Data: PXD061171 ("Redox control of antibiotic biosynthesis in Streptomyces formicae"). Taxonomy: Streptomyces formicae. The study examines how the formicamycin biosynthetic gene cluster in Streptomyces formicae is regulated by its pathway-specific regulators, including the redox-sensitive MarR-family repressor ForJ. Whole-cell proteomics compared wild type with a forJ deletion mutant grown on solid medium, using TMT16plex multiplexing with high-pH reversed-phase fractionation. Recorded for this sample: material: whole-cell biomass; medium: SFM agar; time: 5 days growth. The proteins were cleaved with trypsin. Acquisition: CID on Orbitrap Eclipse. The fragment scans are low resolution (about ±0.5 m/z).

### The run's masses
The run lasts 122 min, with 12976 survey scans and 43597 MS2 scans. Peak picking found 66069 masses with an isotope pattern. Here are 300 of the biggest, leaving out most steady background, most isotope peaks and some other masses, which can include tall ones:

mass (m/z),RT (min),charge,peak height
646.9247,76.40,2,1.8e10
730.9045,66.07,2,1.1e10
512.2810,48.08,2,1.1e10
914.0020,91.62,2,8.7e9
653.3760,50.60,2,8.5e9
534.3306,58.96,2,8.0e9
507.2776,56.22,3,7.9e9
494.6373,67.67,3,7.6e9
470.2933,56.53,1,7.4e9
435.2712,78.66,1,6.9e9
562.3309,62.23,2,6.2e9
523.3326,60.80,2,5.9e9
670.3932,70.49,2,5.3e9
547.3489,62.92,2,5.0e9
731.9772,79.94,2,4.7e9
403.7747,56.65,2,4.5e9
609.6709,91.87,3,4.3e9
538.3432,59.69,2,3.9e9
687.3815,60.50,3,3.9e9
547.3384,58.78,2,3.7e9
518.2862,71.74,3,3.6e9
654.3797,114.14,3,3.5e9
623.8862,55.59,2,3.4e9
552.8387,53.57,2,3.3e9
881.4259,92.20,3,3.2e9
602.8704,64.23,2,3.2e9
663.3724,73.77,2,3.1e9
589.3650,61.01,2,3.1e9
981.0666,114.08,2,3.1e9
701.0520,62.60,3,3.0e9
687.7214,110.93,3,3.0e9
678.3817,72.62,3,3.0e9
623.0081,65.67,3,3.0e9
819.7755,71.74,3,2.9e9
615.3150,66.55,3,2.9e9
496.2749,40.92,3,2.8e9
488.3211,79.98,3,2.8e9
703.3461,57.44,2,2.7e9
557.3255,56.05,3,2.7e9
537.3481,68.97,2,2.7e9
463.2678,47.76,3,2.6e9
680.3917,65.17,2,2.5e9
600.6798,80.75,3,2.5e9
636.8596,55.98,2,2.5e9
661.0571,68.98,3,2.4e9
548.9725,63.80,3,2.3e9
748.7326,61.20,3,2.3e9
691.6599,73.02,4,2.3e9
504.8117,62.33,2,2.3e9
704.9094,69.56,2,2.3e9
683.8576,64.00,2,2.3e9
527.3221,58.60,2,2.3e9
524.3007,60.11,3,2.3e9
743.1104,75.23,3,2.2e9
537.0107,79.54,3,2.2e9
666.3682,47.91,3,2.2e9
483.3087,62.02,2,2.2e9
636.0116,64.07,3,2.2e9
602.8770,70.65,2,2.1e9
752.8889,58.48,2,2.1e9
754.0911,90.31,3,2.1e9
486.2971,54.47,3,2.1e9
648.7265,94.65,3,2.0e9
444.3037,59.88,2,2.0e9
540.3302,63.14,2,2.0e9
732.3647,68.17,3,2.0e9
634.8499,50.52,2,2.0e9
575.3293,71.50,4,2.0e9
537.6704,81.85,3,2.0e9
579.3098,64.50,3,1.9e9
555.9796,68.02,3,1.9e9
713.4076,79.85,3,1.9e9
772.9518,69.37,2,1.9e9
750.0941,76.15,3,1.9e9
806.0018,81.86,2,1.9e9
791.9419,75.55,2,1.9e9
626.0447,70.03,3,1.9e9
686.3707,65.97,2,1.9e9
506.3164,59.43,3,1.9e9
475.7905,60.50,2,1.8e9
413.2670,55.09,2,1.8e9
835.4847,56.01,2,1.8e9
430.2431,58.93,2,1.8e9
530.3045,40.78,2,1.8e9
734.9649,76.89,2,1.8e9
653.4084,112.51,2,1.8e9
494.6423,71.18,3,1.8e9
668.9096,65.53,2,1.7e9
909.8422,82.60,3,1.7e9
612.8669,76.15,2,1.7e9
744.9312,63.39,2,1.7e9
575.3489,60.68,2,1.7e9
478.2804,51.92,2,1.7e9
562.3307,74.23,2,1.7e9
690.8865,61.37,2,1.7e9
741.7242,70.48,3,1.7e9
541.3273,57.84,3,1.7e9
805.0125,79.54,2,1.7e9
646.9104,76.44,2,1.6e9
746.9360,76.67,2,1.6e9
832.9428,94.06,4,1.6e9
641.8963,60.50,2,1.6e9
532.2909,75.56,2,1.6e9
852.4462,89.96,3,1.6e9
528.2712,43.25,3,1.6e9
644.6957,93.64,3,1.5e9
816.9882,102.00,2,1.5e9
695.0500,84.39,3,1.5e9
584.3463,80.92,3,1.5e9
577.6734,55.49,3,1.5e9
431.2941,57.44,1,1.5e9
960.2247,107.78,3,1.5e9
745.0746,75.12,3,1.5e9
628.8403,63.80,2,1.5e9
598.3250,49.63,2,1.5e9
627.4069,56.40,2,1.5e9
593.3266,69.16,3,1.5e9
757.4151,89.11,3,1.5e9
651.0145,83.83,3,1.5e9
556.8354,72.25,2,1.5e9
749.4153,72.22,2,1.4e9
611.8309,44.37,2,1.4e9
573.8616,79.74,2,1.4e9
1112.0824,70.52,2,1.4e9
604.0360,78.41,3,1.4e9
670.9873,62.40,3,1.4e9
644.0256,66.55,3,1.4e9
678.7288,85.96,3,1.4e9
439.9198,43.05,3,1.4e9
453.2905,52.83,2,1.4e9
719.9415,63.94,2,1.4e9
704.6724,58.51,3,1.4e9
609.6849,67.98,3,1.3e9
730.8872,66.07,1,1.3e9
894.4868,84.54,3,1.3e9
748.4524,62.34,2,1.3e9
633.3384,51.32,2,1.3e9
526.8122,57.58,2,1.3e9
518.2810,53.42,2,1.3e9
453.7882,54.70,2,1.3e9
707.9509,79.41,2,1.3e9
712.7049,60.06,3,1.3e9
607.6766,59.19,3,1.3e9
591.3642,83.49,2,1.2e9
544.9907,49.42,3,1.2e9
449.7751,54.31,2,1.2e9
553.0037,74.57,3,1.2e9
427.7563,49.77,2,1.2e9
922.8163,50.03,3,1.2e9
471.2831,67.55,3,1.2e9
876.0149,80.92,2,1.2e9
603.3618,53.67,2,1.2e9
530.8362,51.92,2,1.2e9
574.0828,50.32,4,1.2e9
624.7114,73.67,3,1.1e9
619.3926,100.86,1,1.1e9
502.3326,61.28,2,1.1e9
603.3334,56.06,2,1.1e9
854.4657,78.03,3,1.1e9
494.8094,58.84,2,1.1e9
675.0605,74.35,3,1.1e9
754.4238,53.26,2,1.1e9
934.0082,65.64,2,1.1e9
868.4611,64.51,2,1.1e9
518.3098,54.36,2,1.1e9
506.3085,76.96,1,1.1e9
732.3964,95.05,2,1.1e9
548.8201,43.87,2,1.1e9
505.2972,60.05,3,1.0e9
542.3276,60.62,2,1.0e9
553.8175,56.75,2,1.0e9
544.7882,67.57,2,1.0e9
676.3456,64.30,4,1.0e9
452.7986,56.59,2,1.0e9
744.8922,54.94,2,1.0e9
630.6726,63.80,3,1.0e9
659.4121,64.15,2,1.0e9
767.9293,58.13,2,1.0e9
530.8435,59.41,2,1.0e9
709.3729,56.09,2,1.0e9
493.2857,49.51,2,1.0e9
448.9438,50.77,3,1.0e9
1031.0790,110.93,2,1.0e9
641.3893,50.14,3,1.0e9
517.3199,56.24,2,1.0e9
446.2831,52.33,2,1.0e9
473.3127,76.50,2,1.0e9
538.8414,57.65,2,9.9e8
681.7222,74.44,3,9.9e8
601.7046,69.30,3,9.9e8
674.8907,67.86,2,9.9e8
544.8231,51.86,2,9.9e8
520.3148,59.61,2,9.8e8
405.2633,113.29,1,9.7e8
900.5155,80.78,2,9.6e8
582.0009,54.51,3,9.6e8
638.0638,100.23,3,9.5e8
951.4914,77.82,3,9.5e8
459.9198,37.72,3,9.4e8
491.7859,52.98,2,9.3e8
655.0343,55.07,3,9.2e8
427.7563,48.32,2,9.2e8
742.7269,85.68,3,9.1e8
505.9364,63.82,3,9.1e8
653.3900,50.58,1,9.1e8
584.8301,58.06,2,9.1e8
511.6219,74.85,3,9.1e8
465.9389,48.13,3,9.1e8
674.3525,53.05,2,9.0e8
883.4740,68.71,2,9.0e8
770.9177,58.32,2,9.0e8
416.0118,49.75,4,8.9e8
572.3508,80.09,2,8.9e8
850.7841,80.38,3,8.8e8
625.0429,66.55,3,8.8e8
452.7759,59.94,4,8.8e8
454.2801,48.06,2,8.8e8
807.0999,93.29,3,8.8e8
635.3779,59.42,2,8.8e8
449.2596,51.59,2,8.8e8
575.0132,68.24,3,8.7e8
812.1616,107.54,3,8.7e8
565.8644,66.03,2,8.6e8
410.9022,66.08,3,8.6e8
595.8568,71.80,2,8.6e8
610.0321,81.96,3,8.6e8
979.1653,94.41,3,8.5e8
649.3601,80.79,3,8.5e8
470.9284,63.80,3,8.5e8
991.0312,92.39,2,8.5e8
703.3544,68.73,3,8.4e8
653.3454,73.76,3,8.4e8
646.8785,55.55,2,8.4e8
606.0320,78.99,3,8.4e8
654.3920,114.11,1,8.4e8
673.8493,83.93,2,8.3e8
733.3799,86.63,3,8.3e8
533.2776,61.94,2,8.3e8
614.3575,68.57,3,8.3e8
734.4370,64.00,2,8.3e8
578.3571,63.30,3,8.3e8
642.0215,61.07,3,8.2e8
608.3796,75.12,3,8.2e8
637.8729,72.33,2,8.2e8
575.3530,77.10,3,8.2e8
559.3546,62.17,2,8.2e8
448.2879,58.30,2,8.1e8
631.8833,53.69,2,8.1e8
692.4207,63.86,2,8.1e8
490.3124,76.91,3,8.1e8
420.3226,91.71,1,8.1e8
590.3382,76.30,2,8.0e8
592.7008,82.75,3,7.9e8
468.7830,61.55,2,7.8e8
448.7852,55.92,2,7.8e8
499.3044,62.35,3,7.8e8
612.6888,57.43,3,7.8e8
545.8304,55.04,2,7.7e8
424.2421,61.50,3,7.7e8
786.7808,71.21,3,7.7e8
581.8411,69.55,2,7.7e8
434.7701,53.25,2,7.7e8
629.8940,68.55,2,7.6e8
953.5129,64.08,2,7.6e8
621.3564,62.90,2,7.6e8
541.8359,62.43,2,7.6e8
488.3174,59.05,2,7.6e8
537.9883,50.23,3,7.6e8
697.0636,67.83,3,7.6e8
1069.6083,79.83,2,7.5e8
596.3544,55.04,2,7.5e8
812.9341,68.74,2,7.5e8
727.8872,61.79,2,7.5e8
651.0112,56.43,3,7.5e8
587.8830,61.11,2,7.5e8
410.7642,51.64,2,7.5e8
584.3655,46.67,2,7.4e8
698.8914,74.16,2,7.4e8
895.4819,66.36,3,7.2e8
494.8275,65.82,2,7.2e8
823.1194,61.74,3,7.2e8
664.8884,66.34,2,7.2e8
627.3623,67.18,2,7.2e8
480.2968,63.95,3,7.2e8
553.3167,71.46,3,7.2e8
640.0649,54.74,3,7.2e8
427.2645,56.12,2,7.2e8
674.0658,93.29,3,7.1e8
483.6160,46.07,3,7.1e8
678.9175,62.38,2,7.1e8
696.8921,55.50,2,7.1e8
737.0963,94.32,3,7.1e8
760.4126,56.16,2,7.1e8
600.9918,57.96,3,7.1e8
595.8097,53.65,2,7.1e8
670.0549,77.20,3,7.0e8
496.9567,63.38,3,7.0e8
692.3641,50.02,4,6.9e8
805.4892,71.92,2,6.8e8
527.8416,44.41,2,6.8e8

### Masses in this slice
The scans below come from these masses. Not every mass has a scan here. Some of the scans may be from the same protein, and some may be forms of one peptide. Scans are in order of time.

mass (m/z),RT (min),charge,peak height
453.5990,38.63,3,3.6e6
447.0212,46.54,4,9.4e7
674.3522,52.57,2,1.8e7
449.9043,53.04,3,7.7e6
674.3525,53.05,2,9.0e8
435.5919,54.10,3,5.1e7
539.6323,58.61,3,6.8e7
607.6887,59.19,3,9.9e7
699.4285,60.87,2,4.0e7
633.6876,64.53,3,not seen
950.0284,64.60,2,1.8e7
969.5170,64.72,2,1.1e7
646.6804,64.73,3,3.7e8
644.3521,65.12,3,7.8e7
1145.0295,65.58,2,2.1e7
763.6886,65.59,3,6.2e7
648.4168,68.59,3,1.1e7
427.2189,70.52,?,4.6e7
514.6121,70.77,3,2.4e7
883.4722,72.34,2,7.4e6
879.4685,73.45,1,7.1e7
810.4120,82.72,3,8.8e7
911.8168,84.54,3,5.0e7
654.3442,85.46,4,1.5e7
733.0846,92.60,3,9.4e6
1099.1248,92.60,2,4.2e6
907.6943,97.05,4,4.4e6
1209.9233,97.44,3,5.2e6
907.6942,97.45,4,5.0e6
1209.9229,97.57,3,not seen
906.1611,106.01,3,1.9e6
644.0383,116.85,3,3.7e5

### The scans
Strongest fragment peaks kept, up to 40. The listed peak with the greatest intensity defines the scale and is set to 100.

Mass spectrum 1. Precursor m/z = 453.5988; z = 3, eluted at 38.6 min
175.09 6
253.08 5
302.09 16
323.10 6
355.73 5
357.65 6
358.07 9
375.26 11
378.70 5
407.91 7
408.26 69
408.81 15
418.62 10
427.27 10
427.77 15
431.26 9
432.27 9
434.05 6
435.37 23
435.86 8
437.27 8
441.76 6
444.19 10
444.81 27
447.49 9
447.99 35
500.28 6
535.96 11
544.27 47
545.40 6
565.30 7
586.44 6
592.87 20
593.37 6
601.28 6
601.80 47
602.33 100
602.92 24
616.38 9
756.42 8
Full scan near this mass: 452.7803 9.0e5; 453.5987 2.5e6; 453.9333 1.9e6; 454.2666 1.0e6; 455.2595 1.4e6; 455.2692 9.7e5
Peak identities:
ion	m/z
y(1) +R	175.09
y(4) +AAN	431.26
y(5) +L	544.27
y(7) +PD	756.42
y(7)^2	378.70
b(3)^2 +(tmtpro)-AAR	302.09
b(5)^2 +PD	408.26
b(7)^2 +LA	500.28
b(8)^2 +A	535.96
b(9)^2 +N	592.87
b(3)-NH3	586.44
prec-H2O^3	447.99
y(5)+i	545.40
Interpretation: (tmtpro)-AARPDLAANR (99%)
Source protein: Alpha-N-acetylglucosaminidase (KY5_2214, A0A291Q6K1)

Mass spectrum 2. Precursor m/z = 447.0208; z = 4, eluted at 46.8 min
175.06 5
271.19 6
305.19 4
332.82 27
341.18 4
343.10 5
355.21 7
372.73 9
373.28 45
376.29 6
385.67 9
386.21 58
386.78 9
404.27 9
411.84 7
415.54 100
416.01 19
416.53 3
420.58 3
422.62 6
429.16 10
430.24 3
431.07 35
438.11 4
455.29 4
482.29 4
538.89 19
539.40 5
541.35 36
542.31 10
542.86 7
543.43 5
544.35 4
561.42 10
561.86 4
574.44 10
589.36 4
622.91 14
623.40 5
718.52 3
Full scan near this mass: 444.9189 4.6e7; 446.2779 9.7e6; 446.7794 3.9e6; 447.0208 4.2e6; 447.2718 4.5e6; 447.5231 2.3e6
Peak identities:
ion	m/z
y(1) +R	175.06
y(3)^2 +GK(tmtpro)	332.82
y(6)^2 +SPD	482.29
y(7)^2 +L	538.89
y(8)^2 +A	574.44
y(9)^2 +P	622.91
y(9)^3	415.54
b(1) +(tmtpro)-V	404.27
b(2) +H	541.35
b(2)^2	271.19
b(5)^2 +PAL	411.84
b(8)^2 +SPD	561.42
a(1)	376.29
b(2)+i	542.31
Interpretation: (tmtpro)-VHPALSPDGK(tmtpro)R (99%)
Source protein: TolB protein (KY5_0227c, A0A291Q171)

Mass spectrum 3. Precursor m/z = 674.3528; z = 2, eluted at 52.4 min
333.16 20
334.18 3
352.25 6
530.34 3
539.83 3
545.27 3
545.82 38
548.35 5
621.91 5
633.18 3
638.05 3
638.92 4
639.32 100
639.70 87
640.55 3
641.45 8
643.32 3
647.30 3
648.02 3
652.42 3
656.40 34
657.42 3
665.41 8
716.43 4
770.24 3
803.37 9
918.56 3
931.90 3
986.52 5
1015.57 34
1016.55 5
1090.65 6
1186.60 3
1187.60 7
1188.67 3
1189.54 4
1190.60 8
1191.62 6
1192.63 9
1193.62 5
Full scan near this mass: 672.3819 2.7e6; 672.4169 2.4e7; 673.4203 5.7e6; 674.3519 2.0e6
Peak identities:
ion	m/z
y(3) +GTR	333.16
y(5) +PD	545.27
y(9)	986.52
b(3) +(tmtpro)-GPA	530.34
b(4) +W	716.43
b(5) +S	803.37
b(7) +PD	1015.57
prec-H2O^2	665.41
b(7)+i	1016.55
Interpretation: (tmtpro)-GPAWSPDGTR (90%)
Source protein: TolB protein (KY5_0227c, A0A291Q171)

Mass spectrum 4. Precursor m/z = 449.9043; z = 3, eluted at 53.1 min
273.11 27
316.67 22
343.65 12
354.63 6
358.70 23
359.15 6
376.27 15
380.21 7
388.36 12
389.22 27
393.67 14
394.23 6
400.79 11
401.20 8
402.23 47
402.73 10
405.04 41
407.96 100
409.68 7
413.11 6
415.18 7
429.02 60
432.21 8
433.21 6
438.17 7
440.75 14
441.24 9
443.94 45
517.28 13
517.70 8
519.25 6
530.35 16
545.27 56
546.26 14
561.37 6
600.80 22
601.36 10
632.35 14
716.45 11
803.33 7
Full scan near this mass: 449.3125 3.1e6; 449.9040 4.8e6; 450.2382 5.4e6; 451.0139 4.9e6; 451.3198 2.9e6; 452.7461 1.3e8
The same neutral mass as scan 3, in a different charge state. Recurring here: scan 3's b(3), b(4), b(5) and y(5).
Peak identities:
ion	m/z
y(5)	545.27
y(5)^2	273.11
y(6) +S	632.35
y(6)^2	316.67
y(7)^2 +W	409.68
b(3) +(tmtpro)-GPA	530.35
b(4) +W	716.45
b(5) +S	803.33
b(5)^2	402.23
b(2)-H2O	441.24
prec-H2O^3	443.94
y(5)+i	546.26
Interpretation: (tmtpro)-GPAWSPDGTR (90%)
Source protein: TolB protein (KY5_0227c, A0A291Q171)

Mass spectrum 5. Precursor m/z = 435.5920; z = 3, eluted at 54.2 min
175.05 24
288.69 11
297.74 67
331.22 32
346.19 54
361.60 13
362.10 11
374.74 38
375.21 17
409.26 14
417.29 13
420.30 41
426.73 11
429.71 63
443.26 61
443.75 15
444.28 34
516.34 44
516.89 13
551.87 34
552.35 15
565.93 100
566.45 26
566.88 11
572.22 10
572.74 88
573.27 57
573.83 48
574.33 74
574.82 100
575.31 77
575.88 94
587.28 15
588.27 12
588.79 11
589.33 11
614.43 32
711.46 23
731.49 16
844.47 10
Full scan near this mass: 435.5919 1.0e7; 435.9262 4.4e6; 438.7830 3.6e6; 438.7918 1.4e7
Peak identities:
ion	m/z
y(1) +R	175.05
y(3) +GV	331.22
y(6) +GLL	614.43
y(8)^2 +RD	443.26
b(1) +(tmtpro)-D	420.30
b(2)^2 +R	288.69
b(3)^2 +D	346.19
b(4)^2 +G	374.74
b(7)^2 +LLG	516.34
b(8)^2 +V	565.93
y(7)-H2O	711.46
b(5)-NH3	844.47
prec-H2O^3	429.71
Interpretation: (tmtpro)-DRDGLLGVR (99%)
Source protein: TolB protein (KY5_0227c, A0A291Q171)

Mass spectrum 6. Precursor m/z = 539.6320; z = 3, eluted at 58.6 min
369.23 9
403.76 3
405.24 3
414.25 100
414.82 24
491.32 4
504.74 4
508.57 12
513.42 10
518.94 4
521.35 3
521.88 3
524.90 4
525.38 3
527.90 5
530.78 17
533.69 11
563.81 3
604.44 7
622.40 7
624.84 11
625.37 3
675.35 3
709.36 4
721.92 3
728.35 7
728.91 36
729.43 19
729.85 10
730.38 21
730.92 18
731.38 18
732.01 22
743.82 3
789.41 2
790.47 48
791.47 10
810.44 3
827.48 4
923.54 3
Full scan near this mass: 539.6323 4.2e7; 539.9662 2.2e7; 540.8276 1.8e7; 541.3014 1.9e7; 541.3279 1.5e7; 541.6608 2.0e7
Peak identities:
ion	m/z
y(3) +PPR	369.23
y(4) +R	525.38
y(8)	827.48
y(8)^2	414.25
y(11)^2 +LAD	563.81
b(1) +(tmtpro)-W	491.32
b(2) +L	604.44
b(3) +A	675.35
b(4) +D	790.47
b(9)^2	624.84
b(11)^2 +PP	721.92
y(6)-NH3	622.40
y(7)-NH3	709.36
y(8)-NH3	810.44
prec-H2O^3	533.69
b(4)+i	791.47
Interpretation: (tmtpro)-WLADTSGGRPPR (99%)
Source protein: TolB protein (KY5_0227c, A0A291Q171)

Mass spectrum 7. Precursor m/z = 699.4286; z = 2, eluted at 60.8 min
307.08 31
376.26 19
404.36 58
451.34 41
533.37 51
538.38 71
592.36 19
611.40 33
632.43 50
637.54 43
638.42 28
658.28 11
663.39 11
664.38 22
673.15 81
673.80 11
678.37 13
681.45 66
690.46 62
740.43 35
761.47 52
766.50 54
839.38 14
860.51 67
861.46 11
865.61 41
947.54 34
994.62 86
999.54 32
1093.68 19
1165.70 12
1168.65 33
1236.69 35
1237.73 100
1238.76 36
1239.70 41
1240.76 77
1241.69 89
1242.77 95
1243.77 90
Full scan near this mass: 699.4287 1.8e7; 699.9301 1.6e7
Peak identities:
ion	m/z
y(1) +K(tmtpro)	451.34
y(2) +S	538.38
y(3) +V	637.54
y(4) +E	766.50
y(5) +V	865.61
y(6) +E	994.62
b(1) +(tmtpro)-V	404.36
b(2) +E	533.37
b(3) +V	632.43
b(4) +E	761.47
b(5) +V	860.51
b(6) +S	947.54
a(1)	376.26
prec-H2O^2	690.46
b(5)+i	861.46
Interpretation: (tmtpro)-VEVEVSK(tmtpro) (99%)
Source protein: Secreted protein (KY5_3790c, A0A291QB71)

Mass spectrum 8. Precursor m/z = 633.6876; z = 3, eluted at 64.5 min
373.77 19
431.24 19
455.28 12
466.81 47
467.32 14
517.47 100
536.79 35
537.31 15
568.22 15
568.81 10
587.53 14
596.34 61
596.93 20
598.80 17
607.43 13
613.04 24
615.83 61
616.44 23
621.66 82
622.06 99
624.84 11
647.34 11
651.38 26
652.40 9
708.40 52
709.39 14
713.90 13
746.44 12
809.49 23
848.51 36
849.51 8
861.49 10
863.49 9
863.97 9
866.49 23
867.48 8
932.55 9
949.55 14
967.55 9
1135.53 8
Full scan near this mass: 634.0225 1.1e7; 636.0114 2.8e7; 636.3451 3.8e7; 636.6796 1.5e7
Peak identities:
ion	m/z
y(4)	455.28
y(6) +PV	651.38
y(7) +G	708.40
y(8) +T	809.49
y(9) +G	866.49
y(10) +T	967.55
b(4)	647.34
b(5) +V	746.44
b(6) +D	861.49
b(7) +A	932.55
b(7)^2	466.81
b(8)^2 +T	517.47
b(10)^2 +GT	596.34
b(11)^2 +G	624.84
b(9)-H2O^2	536.79
b(10)-H2O^2	587.53
b(11)-H2O^2	615.83
b(13)-H2O^2	713.90
b(16)-H2O^2	863.49
y(6)+i	652.40
y(7)+i	709.39
y(9)+i	867.48
Interpretation: (tmtpro)-TVAAVDATGTGPVTVVH (99%)
Source protein: TolB protein (KY5_0227c, A0A291Q171)

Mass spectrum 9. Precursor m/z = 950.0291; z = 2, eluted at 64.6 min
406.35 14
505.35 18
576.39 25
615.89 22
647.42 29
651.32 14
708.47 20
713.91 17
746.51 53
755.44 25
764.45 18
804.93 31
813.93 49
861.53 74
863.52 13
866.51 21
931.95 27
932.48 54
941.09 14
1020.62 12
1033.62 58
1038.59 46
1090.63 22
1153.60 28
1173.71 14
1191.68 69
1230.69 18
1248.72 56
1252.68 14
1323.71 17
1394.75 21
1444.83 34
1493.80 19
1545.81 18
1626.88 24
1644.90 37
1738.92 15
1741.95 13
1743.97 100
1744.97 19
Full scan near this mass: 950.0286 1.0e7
Same neutral mass as scan 8, in a different charge state and at about the same time. Recurring here: that scan's b(4), b(5), b(6), b(7), y(6), y(7) and y(9).
Peak identities:
ion	m/z
y(6)	651.32
y(7) +G	708.47
y(9) +GT	866.51
y(11) +AT	1038.59
y(12) +D	1153.60
y(13) +V	1252.68
y(14) +A	1323.71
y(15) +A	1394.75
y(16) +V	1493.80
b(1) +(tmtpro)-T	406.35
b(2) +V	505.35
b(3) +A	576.39
b(4) +A	647.42
b(5) +V	746.51
b(6) +D	861.53
b(7) +A	932.48
b(8) +T	1033.62
b(9) +G	1090.63
b(10) +T	1191.68
b(11) +G	1248.72
b(13) +PV	1444.83
b(14) +T	1545.81
b(15) +V	1644.90
b(16) +V	1743.97
y(11)-H2O	1020.62
b(10)-H2O	1173.71
b(11)-H2O	1230.69
b(15)-H2O	1626.88
prec-H2O^2	941.09
b(16)+i	1744.97
Interpretation: (tmtpro)-TVAAVDATGTGPVTVVH (99%)
Source protein: TolB protein (KY5_0227c, A0A291Q171)

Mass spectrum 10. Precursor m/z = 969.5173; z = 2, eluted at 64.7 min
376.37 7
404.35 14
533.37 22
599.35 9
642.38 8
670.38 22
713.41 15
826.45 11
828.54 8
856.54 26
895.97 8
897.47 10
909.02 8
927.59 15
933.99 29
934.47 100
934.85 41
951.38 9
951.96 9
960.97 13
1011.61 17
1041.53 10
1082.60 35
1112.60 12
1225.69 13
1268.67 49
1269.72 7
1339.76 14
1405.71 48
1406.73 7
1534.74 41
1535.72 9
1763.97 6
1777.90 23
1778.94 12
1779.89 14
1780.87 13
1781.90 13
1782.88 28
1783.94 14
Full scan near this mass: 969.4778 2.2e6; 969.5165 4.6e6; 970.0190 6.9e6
Peak identities:
ion	m/z
y(7)	599.35
y(8) +N	713.41
y(9) +L	826.45
y(10) +A	897.47
y(11) +N	1011.61
y(12) +A	1082.60
y(13) +W	1268.67
y(14) +H	1405.71
y(15) +E	1534.74
b(1) +(tmtpro)-V	404.35
b(2) +E	533.37
b(3) +H	670.38
b(4) +W	856.54
b(5) +A	927.59
b(6) +N	1041.53
b(7) +A	1112.60
b(8) +L	1225.69
b(9) +N	1339.76
b(15)	1763.97
a(1)	376.37
a(3)	642.38
a(4)	828.54
y(13)+i	1269.72
y(14)+i	1406.73
y(15)+i	1535.72
Interpretation: (tmtpro)-VEHWANALNGGPAAAR (99%)
Source protein: Ferredoxin reductase (KY5_2526c, A0A291Q7Y9)

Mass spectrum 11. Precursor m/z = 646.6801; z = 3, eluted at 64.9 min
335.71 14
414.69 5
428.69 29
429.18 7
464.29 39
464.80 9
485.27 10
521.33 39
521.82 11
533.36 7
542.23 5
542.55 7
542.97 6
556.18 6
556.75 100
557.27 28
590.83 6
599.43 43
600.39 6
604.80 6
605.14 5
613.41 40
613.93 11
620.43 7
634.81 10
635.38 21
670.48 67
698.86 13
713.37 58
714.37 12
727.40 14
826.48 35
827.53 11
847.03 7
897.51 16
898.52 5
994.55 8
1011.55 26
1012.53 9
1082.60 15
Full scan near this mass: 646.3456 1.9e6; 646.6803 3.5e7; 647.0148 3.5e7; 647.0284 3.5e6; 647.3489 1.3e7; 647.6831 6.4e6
The same neutral mass as scan 10, in a different charge state and at about the same time. Recurring here: that scan's b(2), y(7), y(8), y(9), y(10), y(11) and y(12).
Peak identities:
ion	m/z
y(5)	485.27
y(6) +G	542.23
y(7) +G	599.43
y(8) +N	713.37
y(9) +L	826.48
y(10) +A	897.51
y(11) +N	1011.55
y(12) +A	1082.60
y(13)^2 +W	634.81
b(2) +(tmtpro)-VE	533.36
b(3)^2 +H	335.71
b(4)^2 +W	428.69
b(5)^2 +A	464.29
b(6)^2 +N	521.33
b(7)^2 +A	556.75
b(8)^2 +L	613.41
b(10)^2 +NG	698.86
b(11)^2 +G	727.40
b(14)^2 +PAA	847.03
y(11)-NH3	994.55
b(9)^2 or b(3)	670.48
y(7)+i	600.39
y(8)+i	714.37
y(9)+i	827.53
y(10)+i	898.52
y(11)+i	1012.53
Interpretation: (tmtpro)-VEHWANALNGGPAAAR (99%)
Source protein: Ferredoxin reductase (KY5_2526c, A0A291Q7Y9)

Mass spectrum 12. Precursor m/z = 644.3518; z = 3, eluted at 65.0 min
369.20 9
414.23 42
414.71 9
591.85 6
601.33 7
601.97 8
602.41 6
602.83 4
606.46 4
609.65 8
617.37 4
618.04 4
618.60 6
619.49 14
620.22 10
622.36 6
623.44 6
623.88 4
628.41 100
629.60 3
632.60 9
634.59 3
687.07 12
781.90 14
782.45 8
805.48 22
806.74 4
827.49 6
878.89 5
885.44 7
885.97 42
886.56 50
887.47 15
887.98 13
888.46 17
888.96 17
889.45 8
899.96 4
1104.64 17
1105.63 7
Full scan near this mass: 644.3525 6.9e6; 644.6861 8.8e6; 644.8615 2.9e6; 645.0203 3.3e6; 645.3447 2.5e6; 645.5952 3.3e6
Relative to scan 6, this peptide measures about 314.16 Da heavier. Shared peaks include that scan's y(3), y(8) and y(8)^2. Moved by the same mass, divided by the ion's charge: that scan's b(1) to 805.48 (b(4) here), b(4) to 1104.64 (b(7) here), b(9)^2 to 781.90 (b(12)^2 here).
Peak identities:
ion	m/z
y(3) +PPR	369.20
y(8)	827.49
y(8)^2	414.23
b(3) +(tmtpro)-NSL	619.49
b(4) +W	805.48
b(7) +LAD	1104.64
b(12)^2	781.90
y(6)-NH3	622.36
b(3)-H2O	601.33
b(7)+i	1105.63
Interpretation: (tmtpro)-NSLWLADTSGGRPPR (85%)
Source protein: TolB protein (KY5_0227c, A0A291Q171)

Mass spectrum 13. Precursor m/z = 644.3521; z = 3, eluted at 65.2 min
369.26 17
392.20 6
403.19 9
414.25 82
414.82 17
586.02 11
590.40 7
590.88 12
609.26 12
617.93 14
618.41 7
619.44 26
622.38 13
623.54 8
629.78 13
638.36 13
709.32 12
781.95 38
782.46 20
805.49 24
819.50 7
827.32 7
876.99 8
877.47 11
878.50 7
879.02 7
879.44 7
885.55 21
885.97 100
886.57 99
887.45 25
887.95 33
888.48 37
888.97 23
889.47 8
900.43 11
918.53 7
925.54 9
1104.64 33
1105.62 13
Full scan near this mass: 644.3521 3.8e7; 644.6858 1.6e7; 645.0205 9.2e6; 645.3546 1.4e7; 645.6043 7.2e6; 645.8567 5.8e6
Same precursor as scan 12 and at about the same time. The peaks in common include scan 12's b(3), b(4), b(7), b(12)^2, y(3), y(8) and y(8)^2.
Peak identities:
ion	m/z
y(3) +PPR	369.26
y(8)	827.32
y(8)^2	414.25
b(3) +(tmtpro)-NSL	619.44
b(4) +W	805.49
b(5) +L	918.53
b(7) +AD	1104.64
b(12)^2	781.95
b(14)^2 +PP	879.02
y(6)-NH3	622.38
b(5)-H2O	900.43
b(7)+i	1105.62
Interpretation: (tmtpro)-NSLWLADTSGGRPPR (90%)
Source protein: TolB protein (KY5_0227c, A0A291Q171)

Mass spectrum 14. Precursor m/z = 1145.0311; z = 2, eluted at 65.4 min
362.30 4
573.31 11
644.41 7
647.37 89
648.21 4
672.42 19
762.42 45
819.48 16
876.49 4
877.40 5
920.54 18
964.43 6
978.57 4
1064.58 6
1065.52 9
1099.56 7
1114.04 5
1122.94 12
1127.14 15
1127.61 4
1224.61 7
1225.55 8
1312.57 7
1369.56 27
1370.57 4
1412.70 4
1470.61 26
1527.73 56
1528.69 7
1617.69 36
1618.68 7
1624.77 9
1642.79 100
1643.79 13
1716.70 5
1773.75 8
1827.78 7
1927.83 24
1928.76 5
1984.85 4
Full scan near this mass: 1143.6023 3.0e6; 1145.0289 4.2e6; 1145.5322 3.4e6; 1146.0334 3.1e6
Peak identities:
ion	m/z
y(5)	647.37
y(6) +D	762.42
y(7) +D	877.40
y(8) +T	978.57
y(9) +S	1065.52
y(10) +C(cam)	1225.55
y(11) +S	1312.57
y(12) +G	1369.56
y(13) +T	1470.61
y(14) +F	1617.69
y(15) +V	1716.70
y(16) +G	1773.75
y(18) +PG	1927.83
y(18)^2	964.43
b(1) +(tmtpro)-G	362.30
b(4) +PGG	573.31
b(5) +V	672.42
b(6) +F	819.48
b(7) +T	920.54
b(9) +GS	1064.58
b(10) +C(cam)	1224.61
b(12) +ST	1412.70
b(13) +D	1527.73
b(14) +D	1642.79
b(16) +GQ	1827.78
b(14)-H2O	1624.77
a(5)	644.41
y(5)+i	648.21
y(12)+i	1370.57
b(13)+i	1528.69
y(14)+i	1618.68
b(14)+i	1643.79
Interpretation: (tmtpro)-GPGGVFTGSC(cam)STDDGQTWR (99%)
Source protein: Alpha-N-acetylglucosaminidase (KY5_2214, A0A291Q6K1)

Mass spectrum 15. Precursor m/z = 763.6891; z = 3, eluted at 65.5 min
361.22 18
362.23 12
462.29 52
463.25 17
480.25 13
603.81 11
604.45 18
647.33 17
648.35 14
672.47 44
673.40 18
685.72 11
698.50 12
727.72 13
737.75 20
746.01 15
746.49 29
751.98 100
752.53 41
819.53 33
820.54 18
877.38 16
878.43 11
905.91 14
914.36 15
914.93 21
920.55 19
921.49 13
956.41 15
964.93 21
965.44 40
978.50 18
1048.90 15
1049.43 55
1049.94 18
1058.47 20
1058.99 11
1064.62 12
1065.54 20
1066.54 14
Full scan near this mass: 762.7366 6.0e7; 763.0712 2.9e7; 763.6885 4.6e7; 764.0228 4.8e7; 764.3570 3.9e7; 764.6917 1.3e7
The same neutral mass as scan 14, at another charge and at about the same time. Recurring here: scan 14's b(5), b(6), b(7), b(9), y(5), y(7), y(8) and y(9).
Peak identities:
ion	m/z
y(2) +WR	361.22
y(3) +T	462.29
y(5) +GQ	647.33
y(7) +DD	877.38
y(8) +T	978.50
y(9) +S	1065.54
b(5)	672.47
b(6) +F	819.53
b(7) +T	920.55
b(9) +GS	1064.62
b(16)^2	914.36
b(18)^2 +TW	1058.47
b(10)-H2O^2	603.81
y(3)+i	463.25
b(5)+i	673.40
b(6)+i	820.54
y(7)+i	878.43
b(7)+i	921.49
y(9)+i	1066.54
Interpretation: (tmtpro)-GPGGVFTGSC(cam)STDDGQTWR (99%)
Source protein: Alpha-N-acetylglucosaminidase (KY5_2214, A0A291Q6K1)

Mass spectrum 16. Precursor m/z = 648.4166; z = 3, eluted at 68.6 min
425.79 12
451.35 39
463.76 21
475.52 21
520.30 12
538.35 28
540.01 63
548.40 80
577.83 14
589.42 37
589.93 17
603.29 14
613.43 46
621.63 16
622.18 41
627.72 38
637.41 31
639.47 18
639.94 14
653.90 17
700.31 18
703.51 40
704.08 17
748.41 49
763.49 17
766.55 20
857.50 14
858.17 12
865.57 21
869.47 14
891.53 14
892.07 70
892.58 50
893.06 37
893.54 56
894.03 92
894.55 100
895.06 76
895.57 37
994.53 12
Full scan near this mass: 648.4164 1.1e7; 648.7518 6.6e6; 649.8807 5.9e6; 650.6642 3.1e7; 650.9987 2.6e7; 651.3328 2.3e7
Compared with scan 7, the neutral mass is about 545.39 Da heavier. Recurring here: scan 7's y(1), y(2), y(3), y(4), y(5) and y(6).
Peak identities:
ion	m/z
y(1) +K(tmtpro)	451.35
y(2) +S	538.35
y(3) +V	637.41
y(4) +E	766.55
y(5) +V	865.57
y(6) +E	994.53
y(8)^2 +K(tmtpro)V	763.49
b(2)^2 +(tmtpro)-IK(tmtpro)	425.79
b(3)^2 +V	475.52
b(4)^2 +E	540.01
b(5)^2 +V	589.42
b(6)^2 +E	653.90
b(7)^2 +V	703.51
y(2)-H2O	520.30
Interpretation: (tmtpro)-IK(tmtpro)VEVEVSK(tmtpro) (99%)
Source protein: Secreted protein (KY5_3790c, A0A291QB71)

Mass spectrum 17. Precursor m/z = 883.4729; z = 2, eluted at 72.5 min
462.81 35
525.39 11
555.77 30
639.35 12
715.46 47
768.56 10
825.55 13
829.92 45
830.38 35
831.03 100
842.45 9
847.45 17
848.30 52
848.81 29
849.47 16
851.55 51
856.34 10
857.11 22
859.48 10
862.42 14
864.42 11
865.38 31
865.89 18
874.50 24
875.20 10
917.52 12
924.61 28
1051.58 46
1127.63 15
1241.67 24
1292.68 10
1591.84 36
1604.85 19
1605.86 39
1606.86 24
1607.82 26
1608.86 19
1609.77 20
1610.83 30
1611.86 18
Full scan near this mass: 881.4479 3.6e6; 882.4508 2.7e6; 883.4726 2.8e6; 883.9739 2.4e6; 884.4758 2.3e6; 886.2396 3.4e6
Peak identities:
ion	m/z
y(6)	715.46
y(7) +D	830.38
y(8) +S	917.52
y(10) +PL	1127.63
y(12) +GG	1241.67
b(2) +(tmtpro)-GY	525.39
b(4) +GG	639.35
b(6) +PL	849.47
b(8) +SD	1051.58
b(10) +QL	1292.68
b(13) +IAD	1591.84
prec-H2O^2	874.50
Interpretation: (tmtpro)-GYGGPLSDQLIADR (99%)
Source protein: Alpha-N-acetylglucosaminidase (KY5_2214, A0A291Q6K1)

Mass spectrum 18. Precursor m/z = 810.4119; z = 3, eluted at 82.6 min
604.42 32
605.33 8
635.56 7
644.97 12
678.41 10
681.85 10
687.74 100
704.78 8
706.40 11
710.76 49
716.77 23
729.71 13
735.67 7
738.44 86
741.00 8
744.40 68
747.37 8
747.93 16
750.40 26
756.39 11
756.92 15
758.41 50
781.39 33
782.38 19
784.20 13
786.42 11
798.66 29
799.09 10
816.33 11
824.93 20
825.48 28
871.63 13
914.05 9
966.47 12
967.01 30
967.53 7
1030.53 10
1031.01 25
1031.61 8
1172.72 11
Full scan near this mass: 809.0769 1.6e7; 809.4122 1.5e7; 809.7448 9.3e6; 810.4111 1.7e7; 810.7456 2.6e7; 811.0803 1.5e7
Peak identities:
ion	m/z
y(6)	781.39
b(3) +(tmtpro)-TVV	604.42
b(5) +PG	758.41
b(6) +L	871.63
b(8) +WD	1172.72
b(11)^2 +THT	756.39
b(12)^2 +H	824.93
b(14)^2 +PW	967.01
b(14)^3	644.97
b(15)^2 +Q	1031.01
b(15)^3	687.74
b(17)^3 +ST	750.40
b(3)+i	605.33
y(6)+i	782.38
Interpretation: (tmtpro)-TVVPGLWDTHTHPWQSTY (90%)
Source protein: TolB protein (KY5_0227c, A0A291Q171)

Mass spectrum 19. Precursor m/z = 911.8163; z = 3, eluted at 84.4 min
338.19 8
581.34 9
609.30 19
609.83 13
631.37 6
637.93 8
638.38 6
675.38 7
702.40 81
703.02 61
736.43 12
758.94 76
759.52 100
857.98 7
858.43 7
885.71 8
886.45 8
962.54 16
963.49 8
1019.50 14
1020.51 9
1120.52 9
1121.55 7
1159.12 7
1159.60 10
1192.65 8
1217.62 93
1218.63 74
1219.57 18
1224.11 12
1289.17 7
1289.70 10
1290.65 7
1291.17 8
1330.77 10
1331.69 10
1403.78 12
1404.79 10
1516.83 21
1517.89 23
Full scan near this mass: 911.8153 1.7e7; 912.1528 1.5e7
Peak identities:
ion	m/z
y(6)	736.43
y(8) +PE	962.54
y(9) +G	1019.50
y(10) +T	1120.52
y(11) +P	1217.62
y(11)^2	609.30
y(12) +L	1330.77
b(3) +(tmtpro)-RVD	675.38
b(3)^2	338.19
b(8)^2	581.34
b(9)^2 +L	637.93
b(10) +E	1403.78
b(10)^2	702.40
b(11) +L	1516.83
b(11)^2	758.94
b(13)^2 +PT	858.43
b(14)^2 +G	886.45
b(19)^2	1159.60
b(20)^2 +E	1224.11
y(8)+i	963.49
y(9)+i	1020.51
y(10)+i	1121.55
y(11)+i	1218.63
y(12)+i	1331.69
b(10)+i	1404.79
b(11)+i	1517.89
Interpretation: (tmtpro)-RVDQLGTSLELPTGPEGFDEIR (99%)
Source protein: ATPase dynein-related AAA domain-containing protein (KY5_4894, A0A291QE66)

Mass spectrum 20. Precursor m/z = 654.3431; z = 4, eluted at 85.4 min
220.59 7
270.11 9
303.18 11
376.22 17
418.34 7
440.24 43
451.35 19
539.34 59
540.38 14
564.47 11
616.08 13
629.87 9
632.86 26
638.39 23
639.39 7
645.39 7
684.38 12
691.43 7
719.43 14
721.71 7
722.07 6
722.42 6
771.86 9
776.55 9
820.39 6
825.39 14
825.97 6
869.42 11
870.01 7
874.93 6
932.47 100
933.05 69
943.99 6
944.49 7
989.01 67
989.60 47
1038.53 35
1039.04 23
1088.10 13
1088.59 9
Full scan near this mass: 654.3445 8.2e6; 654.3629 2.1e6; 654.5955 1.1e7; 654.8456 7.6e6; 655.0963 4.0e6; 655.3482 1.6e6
Peak identities:
ion	m/z
y(3) +AGR	303.18
y(4) +H	440.24
y(4)^2	220.59
y(5) +V	539.34
y(5)^2	270.11
y(6) +V	638.39
y(7)^2 +I	376.22
y(12)^3	451.35
y(16)^2	869.42
b(1) +(tmtpro)-L	418.34
b(3) +WD	719.43
b(12)^2	825.39
b(13)^2 +V	874.93
b(14)^2 +D	932.47
b(15)^2 +I	989.01
b(16)^2 +V	1038.53
b(17)^2 +V	1088.10
a(3)	691.43
y(14)^2 or b(4)	776.55
y(5)+i	540.38
y(6)+i	639.39
Interpretation: (tmtpro)-LWDGTGETVRDDVDIVVHAGR (99%)
Source protein: TolB protein (KY5_0227c, A0A291Q171)

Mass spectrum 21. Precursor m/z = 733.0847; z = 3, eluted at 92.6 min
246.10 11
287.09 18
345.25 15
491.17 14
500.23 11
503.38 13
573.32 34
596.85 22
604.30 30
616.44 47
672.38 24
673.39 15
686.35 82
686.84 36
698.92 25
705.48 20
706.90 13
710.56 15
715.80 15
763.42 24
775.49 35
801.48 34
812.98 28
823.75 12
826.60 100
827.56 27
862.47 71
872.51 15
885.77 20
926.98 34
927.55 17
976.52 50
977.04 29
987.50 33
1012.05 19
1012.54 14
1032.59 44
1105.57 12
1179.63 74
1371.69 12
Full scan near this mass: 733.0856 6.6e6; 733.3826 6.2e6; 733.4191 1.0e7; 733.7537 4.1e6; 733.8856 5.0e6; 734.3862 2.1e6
Peak identities:
ion	m/z
y(2) +AR	246.10
y(3) +V	345.25
y(5) +DI	573.32
y(5)^2	287.09
y(6) +V	672.38
y(7) +E	801.48
y(8) +A	872.51
y(9) +D	987.50
y(13)	1371.69
y(13)^2	686.35
b(2) +(tmtpro)-VV	503.38
b(3) +L	616.44
b(5) +PL	826.60
b(11)^2	698.92
b(12)^2 +E	763.42
b(13)^2 +V	812.98
b(15)^2 +DI	926.98
b(16)^2 +V	976.52
b(17)^2 +A	1012.05
b(9)-H2O^2	596.85
b(5)+i	827.56
Interpretation: (tmtpro)-VVLPLPESADAEVDIVAR (99%)
Source protein: ATPase dynein-related AAA domain-containing protein (KY5_4894, A0A291QE66)

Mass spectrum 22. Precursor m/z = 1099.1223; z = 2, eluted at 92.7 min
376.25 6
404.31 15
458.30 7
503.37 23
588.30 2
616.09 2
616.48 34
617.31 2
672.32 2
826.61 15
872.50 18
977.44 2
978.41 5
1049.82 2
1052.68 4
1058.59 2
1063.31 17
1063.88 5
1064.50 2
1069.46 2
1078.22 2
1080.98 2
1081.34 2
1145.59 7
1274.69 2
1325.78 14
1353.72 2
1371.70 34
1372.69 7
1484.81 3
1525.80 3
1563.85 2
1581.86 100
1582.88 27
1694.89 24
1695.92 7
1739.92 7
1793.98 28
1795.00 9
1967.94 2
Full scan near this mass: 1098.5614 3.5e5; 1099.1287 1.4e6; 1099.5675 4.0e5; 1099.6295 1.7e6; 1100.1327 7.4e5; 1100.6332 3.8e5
The same neutral mass as scan 21, in a different charge state and at about the same time. Recurring here: that scan's b(2), b(3), b(5), y(8) and y(13).
Peak identities:
ion	m/z
y(4)	458.30
y(8)	872.50
y(10) +AD	1058.59
y(11) +S	1145.59
y(12) +E	1274.69
y(13) +P	1371.70
y(14) +L	1484.81
y(15) +P	1581.86
y(16) +L	1694.89
y(17) +V	1793.98
b(1) +(tmtpro)-V	404.31
b(2) +V	503.37
b(3) +L	616.48
b(5) +PL	826.61
b(7) +PE	1052.68
b(10) +SAD	1325.78
b(12) +AE	1525.80
b(14) +VD	1739.92
y(13)-H2O	1353.72
y(15)-H2O	1563.85
a(1)	376.25
b(3)+i	617.31
y(13)+i	1372.69
y(15)+i	1582.88
y(16)+i	1695.92
y(17)+i	1795.00
Interpretation: (tmtpro)-VVLPLPESADAEVDIVAR (99%)
Source protein: ATPase dynein-related AAA domain-containing protein (KY5_4894, A0A291QE66)

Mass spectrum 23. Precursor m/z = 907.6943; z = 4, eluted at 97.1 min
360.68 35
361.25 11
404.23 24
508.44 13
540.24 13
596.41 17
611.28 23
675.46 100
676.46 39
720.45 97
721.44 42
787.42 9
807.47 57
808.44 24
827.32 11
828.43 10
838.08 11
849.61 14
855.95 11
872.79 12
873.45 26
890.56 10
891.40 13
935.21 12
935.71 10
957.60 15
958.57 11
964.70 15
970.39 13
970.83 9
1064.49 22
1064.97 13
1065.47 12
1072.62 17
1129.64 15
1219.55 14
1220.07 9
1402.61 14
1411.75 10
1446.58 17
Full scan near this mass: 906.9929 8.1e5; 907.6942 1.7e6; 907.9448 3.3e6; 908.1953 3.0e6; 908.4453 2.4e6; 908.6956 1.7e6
Peak identities:
ion	m/z
y(2) +GK(tmtpro)	508.44
y(4) +PD	720.45
y(4)^2	360.68
y(5) +S	807.47
y(8)^2 +PTW	596.41
y(12)^2	849.61
b(4)	675.46
b(7) +PGQ	957.60
b(8) +D	1072.62
b(9) +G	1129.64
b(20)^2	1219.55
b(1) or y(5)^2	404.23
b(4)+i	676.46
y(4)+i	721.44
y(5)+i	808.44
b(7)+i	958.57
Interpretation: (tmtpro)-VTGLPGQDGPFQDGAWEDFDPTWSPDGK(tmtpro) (90%)
Source protein: TolB protein (KY5_0227c, A0A291Q171)

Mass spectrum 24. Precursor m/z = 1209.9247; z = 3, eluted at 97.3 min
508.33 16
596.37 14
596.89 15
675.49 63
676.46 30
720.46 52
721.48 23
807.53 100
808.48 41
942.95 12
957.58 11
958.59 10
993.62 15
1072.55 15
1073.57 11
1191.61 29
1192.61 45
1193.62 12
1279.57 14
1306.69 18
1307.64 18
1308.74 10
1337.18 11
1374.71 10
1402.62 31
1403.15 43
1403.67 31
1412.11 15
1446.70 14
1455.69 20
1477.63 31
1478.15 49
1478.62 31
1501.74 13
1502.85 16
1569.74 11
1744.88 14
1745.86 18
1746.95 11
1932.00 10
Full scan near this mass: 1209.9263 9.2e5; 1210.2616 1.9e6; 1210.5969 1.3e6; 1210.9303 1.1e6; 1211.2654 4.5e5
The same neutral mass as scan 23, at another charge and at about the same time. Shared peaks include scan 23's b(4), b(7), b(8), y(2), y(4), y(5) and y(8)^2.
Peak identities:
ion	m/z
y(2) +GK(tmtpro)	508.33
y(4) +PD	720.46
y(5) +S	807.53
y(6) +W	993.62
y(8) +PT	1191.61
y(8)^2	596.37
y(9) +D	1306.69
y(24)^2	1477.63
b(4)	675.49
b(7) +PGQ	957.58
b(8) +D	1072.55
b(12)	1501.74
b(15) +DGA	1744.88
y(18)-H2O^2	1192.61
b(23)-H2O^2 or b(23)-NH3^2	1402.62
b(4)+i	676.46
y(4)+i	721.48
y(5)+i	808.48
b(8)+i	1073.57
y(9)+i	1307.64
b(15)+i	1745.86
Interpretation: (tmtpro)-VTGLPGQDGPFQDGAWEDFDPTWSPDGK(tmtpro) (90%)
Source protein: TolB protein (KY5_0227c, A0A291Q171)

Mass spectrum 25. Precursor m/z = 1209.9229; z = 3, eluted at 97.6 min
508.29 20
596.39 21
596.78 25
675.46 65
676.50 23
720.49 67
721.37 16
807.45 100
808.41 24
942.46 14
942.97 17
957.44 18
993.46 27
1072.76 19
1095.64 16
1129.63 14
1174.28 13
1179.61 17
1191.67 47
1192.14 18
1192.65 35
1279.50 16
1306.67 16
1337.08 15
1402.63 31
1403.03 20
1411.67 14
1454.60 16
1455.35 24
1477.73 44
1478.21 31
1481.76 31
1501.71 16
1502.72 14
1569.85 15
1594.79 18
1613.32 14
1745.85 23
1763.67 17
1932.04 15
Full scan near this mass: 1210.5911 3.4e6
Same neutral mass as scan 23, in a different charge state and at about the same time. The peaks in common include scan 23's b(4), b(7), b(8), b(9), y(2), y(4), y(5) and y(8)^2.
Peak identities:
ion	m/z
y(2) +GK(tmtpro)	508.29
y(4) +PD	720.49
y(5) +S	807.45
y(6) +W	993.46
y(8) +PT	1191.67
y(8)^2	596.78
y(9) +D	1306.67
y(13)^2	942.46
b(4)	675.46
b(7) +PGQ	957.44
b(8) +D	1072.76
b(9) +G	1129.63
b(12) +PFQ	1501.71
b(24)^2	1454.60
b(23)-H2O^2	1402.63
b(4)+i	676.50
y(4)+i	721.37
y(5)+i	808.41
b(12)+i	1502.72
Interpretation: (tmtpro)-VTGLPGQDGPFQDGAWEDFDPTWSPDGK(tmtpro) (90%)
Source protein: TolB protein (KY5_0227c, A0A291Q171)

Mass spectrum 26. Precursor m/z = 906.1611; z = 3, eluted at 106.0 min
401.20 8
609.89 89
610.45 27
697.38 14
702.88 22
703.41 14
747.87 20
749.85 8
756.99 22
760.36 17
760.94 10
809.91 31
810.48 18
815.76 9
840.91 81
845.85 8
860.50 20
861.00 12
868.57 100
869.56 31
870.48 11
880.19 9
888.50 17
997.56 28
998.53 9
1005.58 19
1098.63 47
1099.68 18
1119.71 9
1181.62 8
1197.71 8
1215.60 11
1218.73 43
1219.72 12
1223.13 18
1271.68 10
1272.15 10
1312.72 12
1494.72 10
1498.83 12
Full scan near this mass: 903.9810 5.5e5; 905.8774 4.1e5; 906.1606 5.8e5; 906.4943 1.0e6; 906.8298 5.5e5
Peak identities:
ion	m/z
y(3) +LIR	401.20
y(7)	868.57
y(8) +E	997.56
y(9) +T	1098.63
y(10) +V	1197.71
y(11) +D	1312.72
y(12) +W	1498.83
y(12)^2	749.85
b(7)	1005.58
b(8) +N	1119.71
b(9) +V	1218.73
b(9)^2	609.89
b(10)^2 +W	702.88
b(11)^2 +D	760.36
b(12)^2 +V	809.91
b(13)^2 +T	860.50
b(19)^2	1215.60
b(20)^2 +I	1272.15
b(6)-H2O	888.50
y(7)+i	869.56
y(8)+i	998.53
y(9)+i	1099.68
b(9)+i	1219.72
Interpretation: (tmtpro)-VLAGM(ox)NVNVWDVTEPIQELIR (90%)
Source protein: Ferredoxin reductase (KY5_2526c, A0A291Q7Y9)

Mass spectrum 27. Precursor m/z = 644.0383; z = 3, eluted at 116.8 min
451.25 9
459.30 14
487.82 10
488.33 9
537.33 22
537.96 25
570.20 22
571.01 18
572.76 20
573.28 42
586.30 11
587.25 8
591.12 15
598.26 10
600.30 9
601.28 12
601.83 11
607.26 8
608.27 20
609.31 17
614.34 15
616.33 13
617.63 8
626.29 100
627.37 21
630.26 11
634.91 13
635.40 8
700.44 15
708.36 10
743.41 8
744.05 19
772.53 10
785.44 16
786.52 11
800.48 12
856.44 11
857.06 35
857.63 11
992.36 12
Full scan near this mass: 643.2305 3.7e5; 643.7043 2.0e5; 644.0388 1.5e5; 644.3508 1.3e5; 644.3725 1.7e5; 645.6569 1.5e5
Peak identities: none made
Interpretation: unknown

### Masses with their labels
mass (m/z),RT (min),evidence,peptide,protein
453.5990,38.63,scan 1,(tmtpro)-AARPDLAANR,Alpha-N-acetylglucosaminidase (A0A291Q6K1)
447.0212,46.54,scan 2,(tmtpro)-VHPALSPDGK(tmtpro)R,TolB protein (A0A291Q171)
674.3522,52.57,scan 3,(tmtpro)-GPAWSPDGTR,TolB protein (A0A291Q171)
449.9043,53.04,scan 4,(tmtpro)-GPAWSPDGTR,TolB protein (A0A291Q171)
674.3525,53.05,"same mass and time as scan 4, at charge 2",(tmtpro)-GPAWSPDGTR,TolB protein (A0A291Q171)
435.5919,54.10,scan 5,(tmtpro)-DRDGLLGVR,TolB protein (A0A291Q171)
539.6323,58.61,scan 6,(tmtpro)-WLADTSGGRPPR,TolB protein (A0A291Q171)
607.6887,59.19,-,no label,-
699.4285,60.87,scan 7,(tmtpro)-VEVEVSK(tmtpro),Secreted protein (A0A291QB71)
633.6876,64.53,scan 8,(tmtpro)-TVAAVDATGTGPVTVVH,TolB protein (A0A291Q171)
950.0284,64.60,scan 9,(tmtpro)-TVAAVDATGTGPVTVVH,TolB protein (A0A291Q171)
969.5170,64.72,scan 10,(tmtpro)-VEHWANALNGGPAAAR,Ferredoxin reductase (A0A291Q7Y9)
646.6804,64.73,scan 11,(tmtpro)-VEHWANALNGGPAAAR,Ferredoxin reductase (A0A291Q7Y9)
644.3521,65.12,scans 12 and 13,(tmtpro)-NSLWLADTSGGRPPR,TolB protein (A0A291Q171)
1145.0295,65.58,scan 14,(tmtpro)-GPGGVFTGSC(cam)STDDGQTWR,Alpha-N-acetylglucosaminidase (A0A291Q6K1)
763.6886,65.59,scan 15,(tmtpro)-GPGGVFTGSC(cam)STDDGQTWR,Alpha-N-acetylglucosaminidase (A0A291Q6K1)
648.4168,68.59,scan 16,(tmtpro)-IK(tmtpro)VEVEVSK(tmtpro),Secreted protein (A0A291QB71)
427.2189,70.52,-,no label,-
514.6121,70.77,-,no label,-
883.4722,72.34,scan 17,(tmtpro)-GYGGPLSDQLIADR,Alpha-N-acetylglucosaminidase (A0A291Q6K1)
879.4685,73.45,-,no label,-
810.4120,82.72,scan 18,(tmtpro)-TVVPGLWDTHTHPWQSTY,TolB protein (A0A291Q171)
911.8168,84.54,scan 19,(tmtpro)-RVDQLGTSLELPTGPEGFDEIR,ATPase dynein-related AAA domain-containing protein (A0A291QE66)
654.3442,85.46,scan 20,(tmtpro)-LWDGTGETVRDDVDIVVHAGR,TolB protein (A0A291Q171)
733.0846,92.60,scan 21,(tmtpro)-VVLPLPESADAEVDIVAR,ATPase dynein-related AAA domain-containing protein (A0A291QE66)
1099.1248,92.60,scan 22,(tmtpro)-VVLPLPESADAEVDIVAR,ATPase dynein-related AAA domain-containing protein (A0A291QE66)
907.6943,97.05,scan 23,(tmtpro)-VTGLPGQDGPFQDGAWEDFDPTWSPDGK(tmtpro),TolB protein (A0A291Q171)
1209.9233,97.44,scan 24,(tmtpro)-VTGLPGQDGPFQDGAWEDFDPTWSPDGK(tmtpro),TolB protein (A0A291Q171)
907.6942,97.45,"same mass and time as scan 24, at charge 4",(tmtpro)-VTGLPGQDGPFQDGAWEDFDPTWSPDGK(tmtpro),TolB protein (A0A291Q171)
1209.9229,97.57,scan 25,(tmtpro)-VTGLPGQDGPFQDGAWEDFDPTWSPDGK(tmtpro),TolB protein (A0A291Q171)
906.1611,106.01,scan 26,(tmtpro)-VLAGM(ox)NVNVWDVTEPIQELIR,Ferredoxin reductase (A0A291Q7Y9)
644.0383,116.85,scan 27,no label,-

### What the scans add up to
- Scans 1, 14, 15 and 17: 3 peptides of Alpha-N-acetylglucosaminidase (KY5_2214, A0A291Q6K1). These scans cover residues 220-233, 515-524 and 983-1001 of its 1043 residues.
- Scans 2, 3, 4, 5, 6, 8, 9, 12, 13, 18, 20, 23, 24 and 25: 9 peptides of TolB protein (KY5_0227c, A0A291Q171). These scans cover residues 141-150, 182-209, 231-247, 386-400, 428-436, 454-464, 651-671 and 696-713 of its 1080 residues.
- Scans 7 and 16: 2 peptides of Secreted protein (KY5_3790c, A0A291QB71). These scans cover residues 153-161 of its 250 residues.
- Scans 10, 11 and 26: 2 peptides of Ferredoxin reductase (KY5_2526c, A0A291Q7Y9). These scans cover residues 304-319 and 378-398 of its 420 residues.
- Scans 19, 21 and 22: 2 peptides of ATPase dynein-related AAA domain-containing protein (KY5_4894, A0A291QE66). These scans cover residues 251-290 of its 392 residues.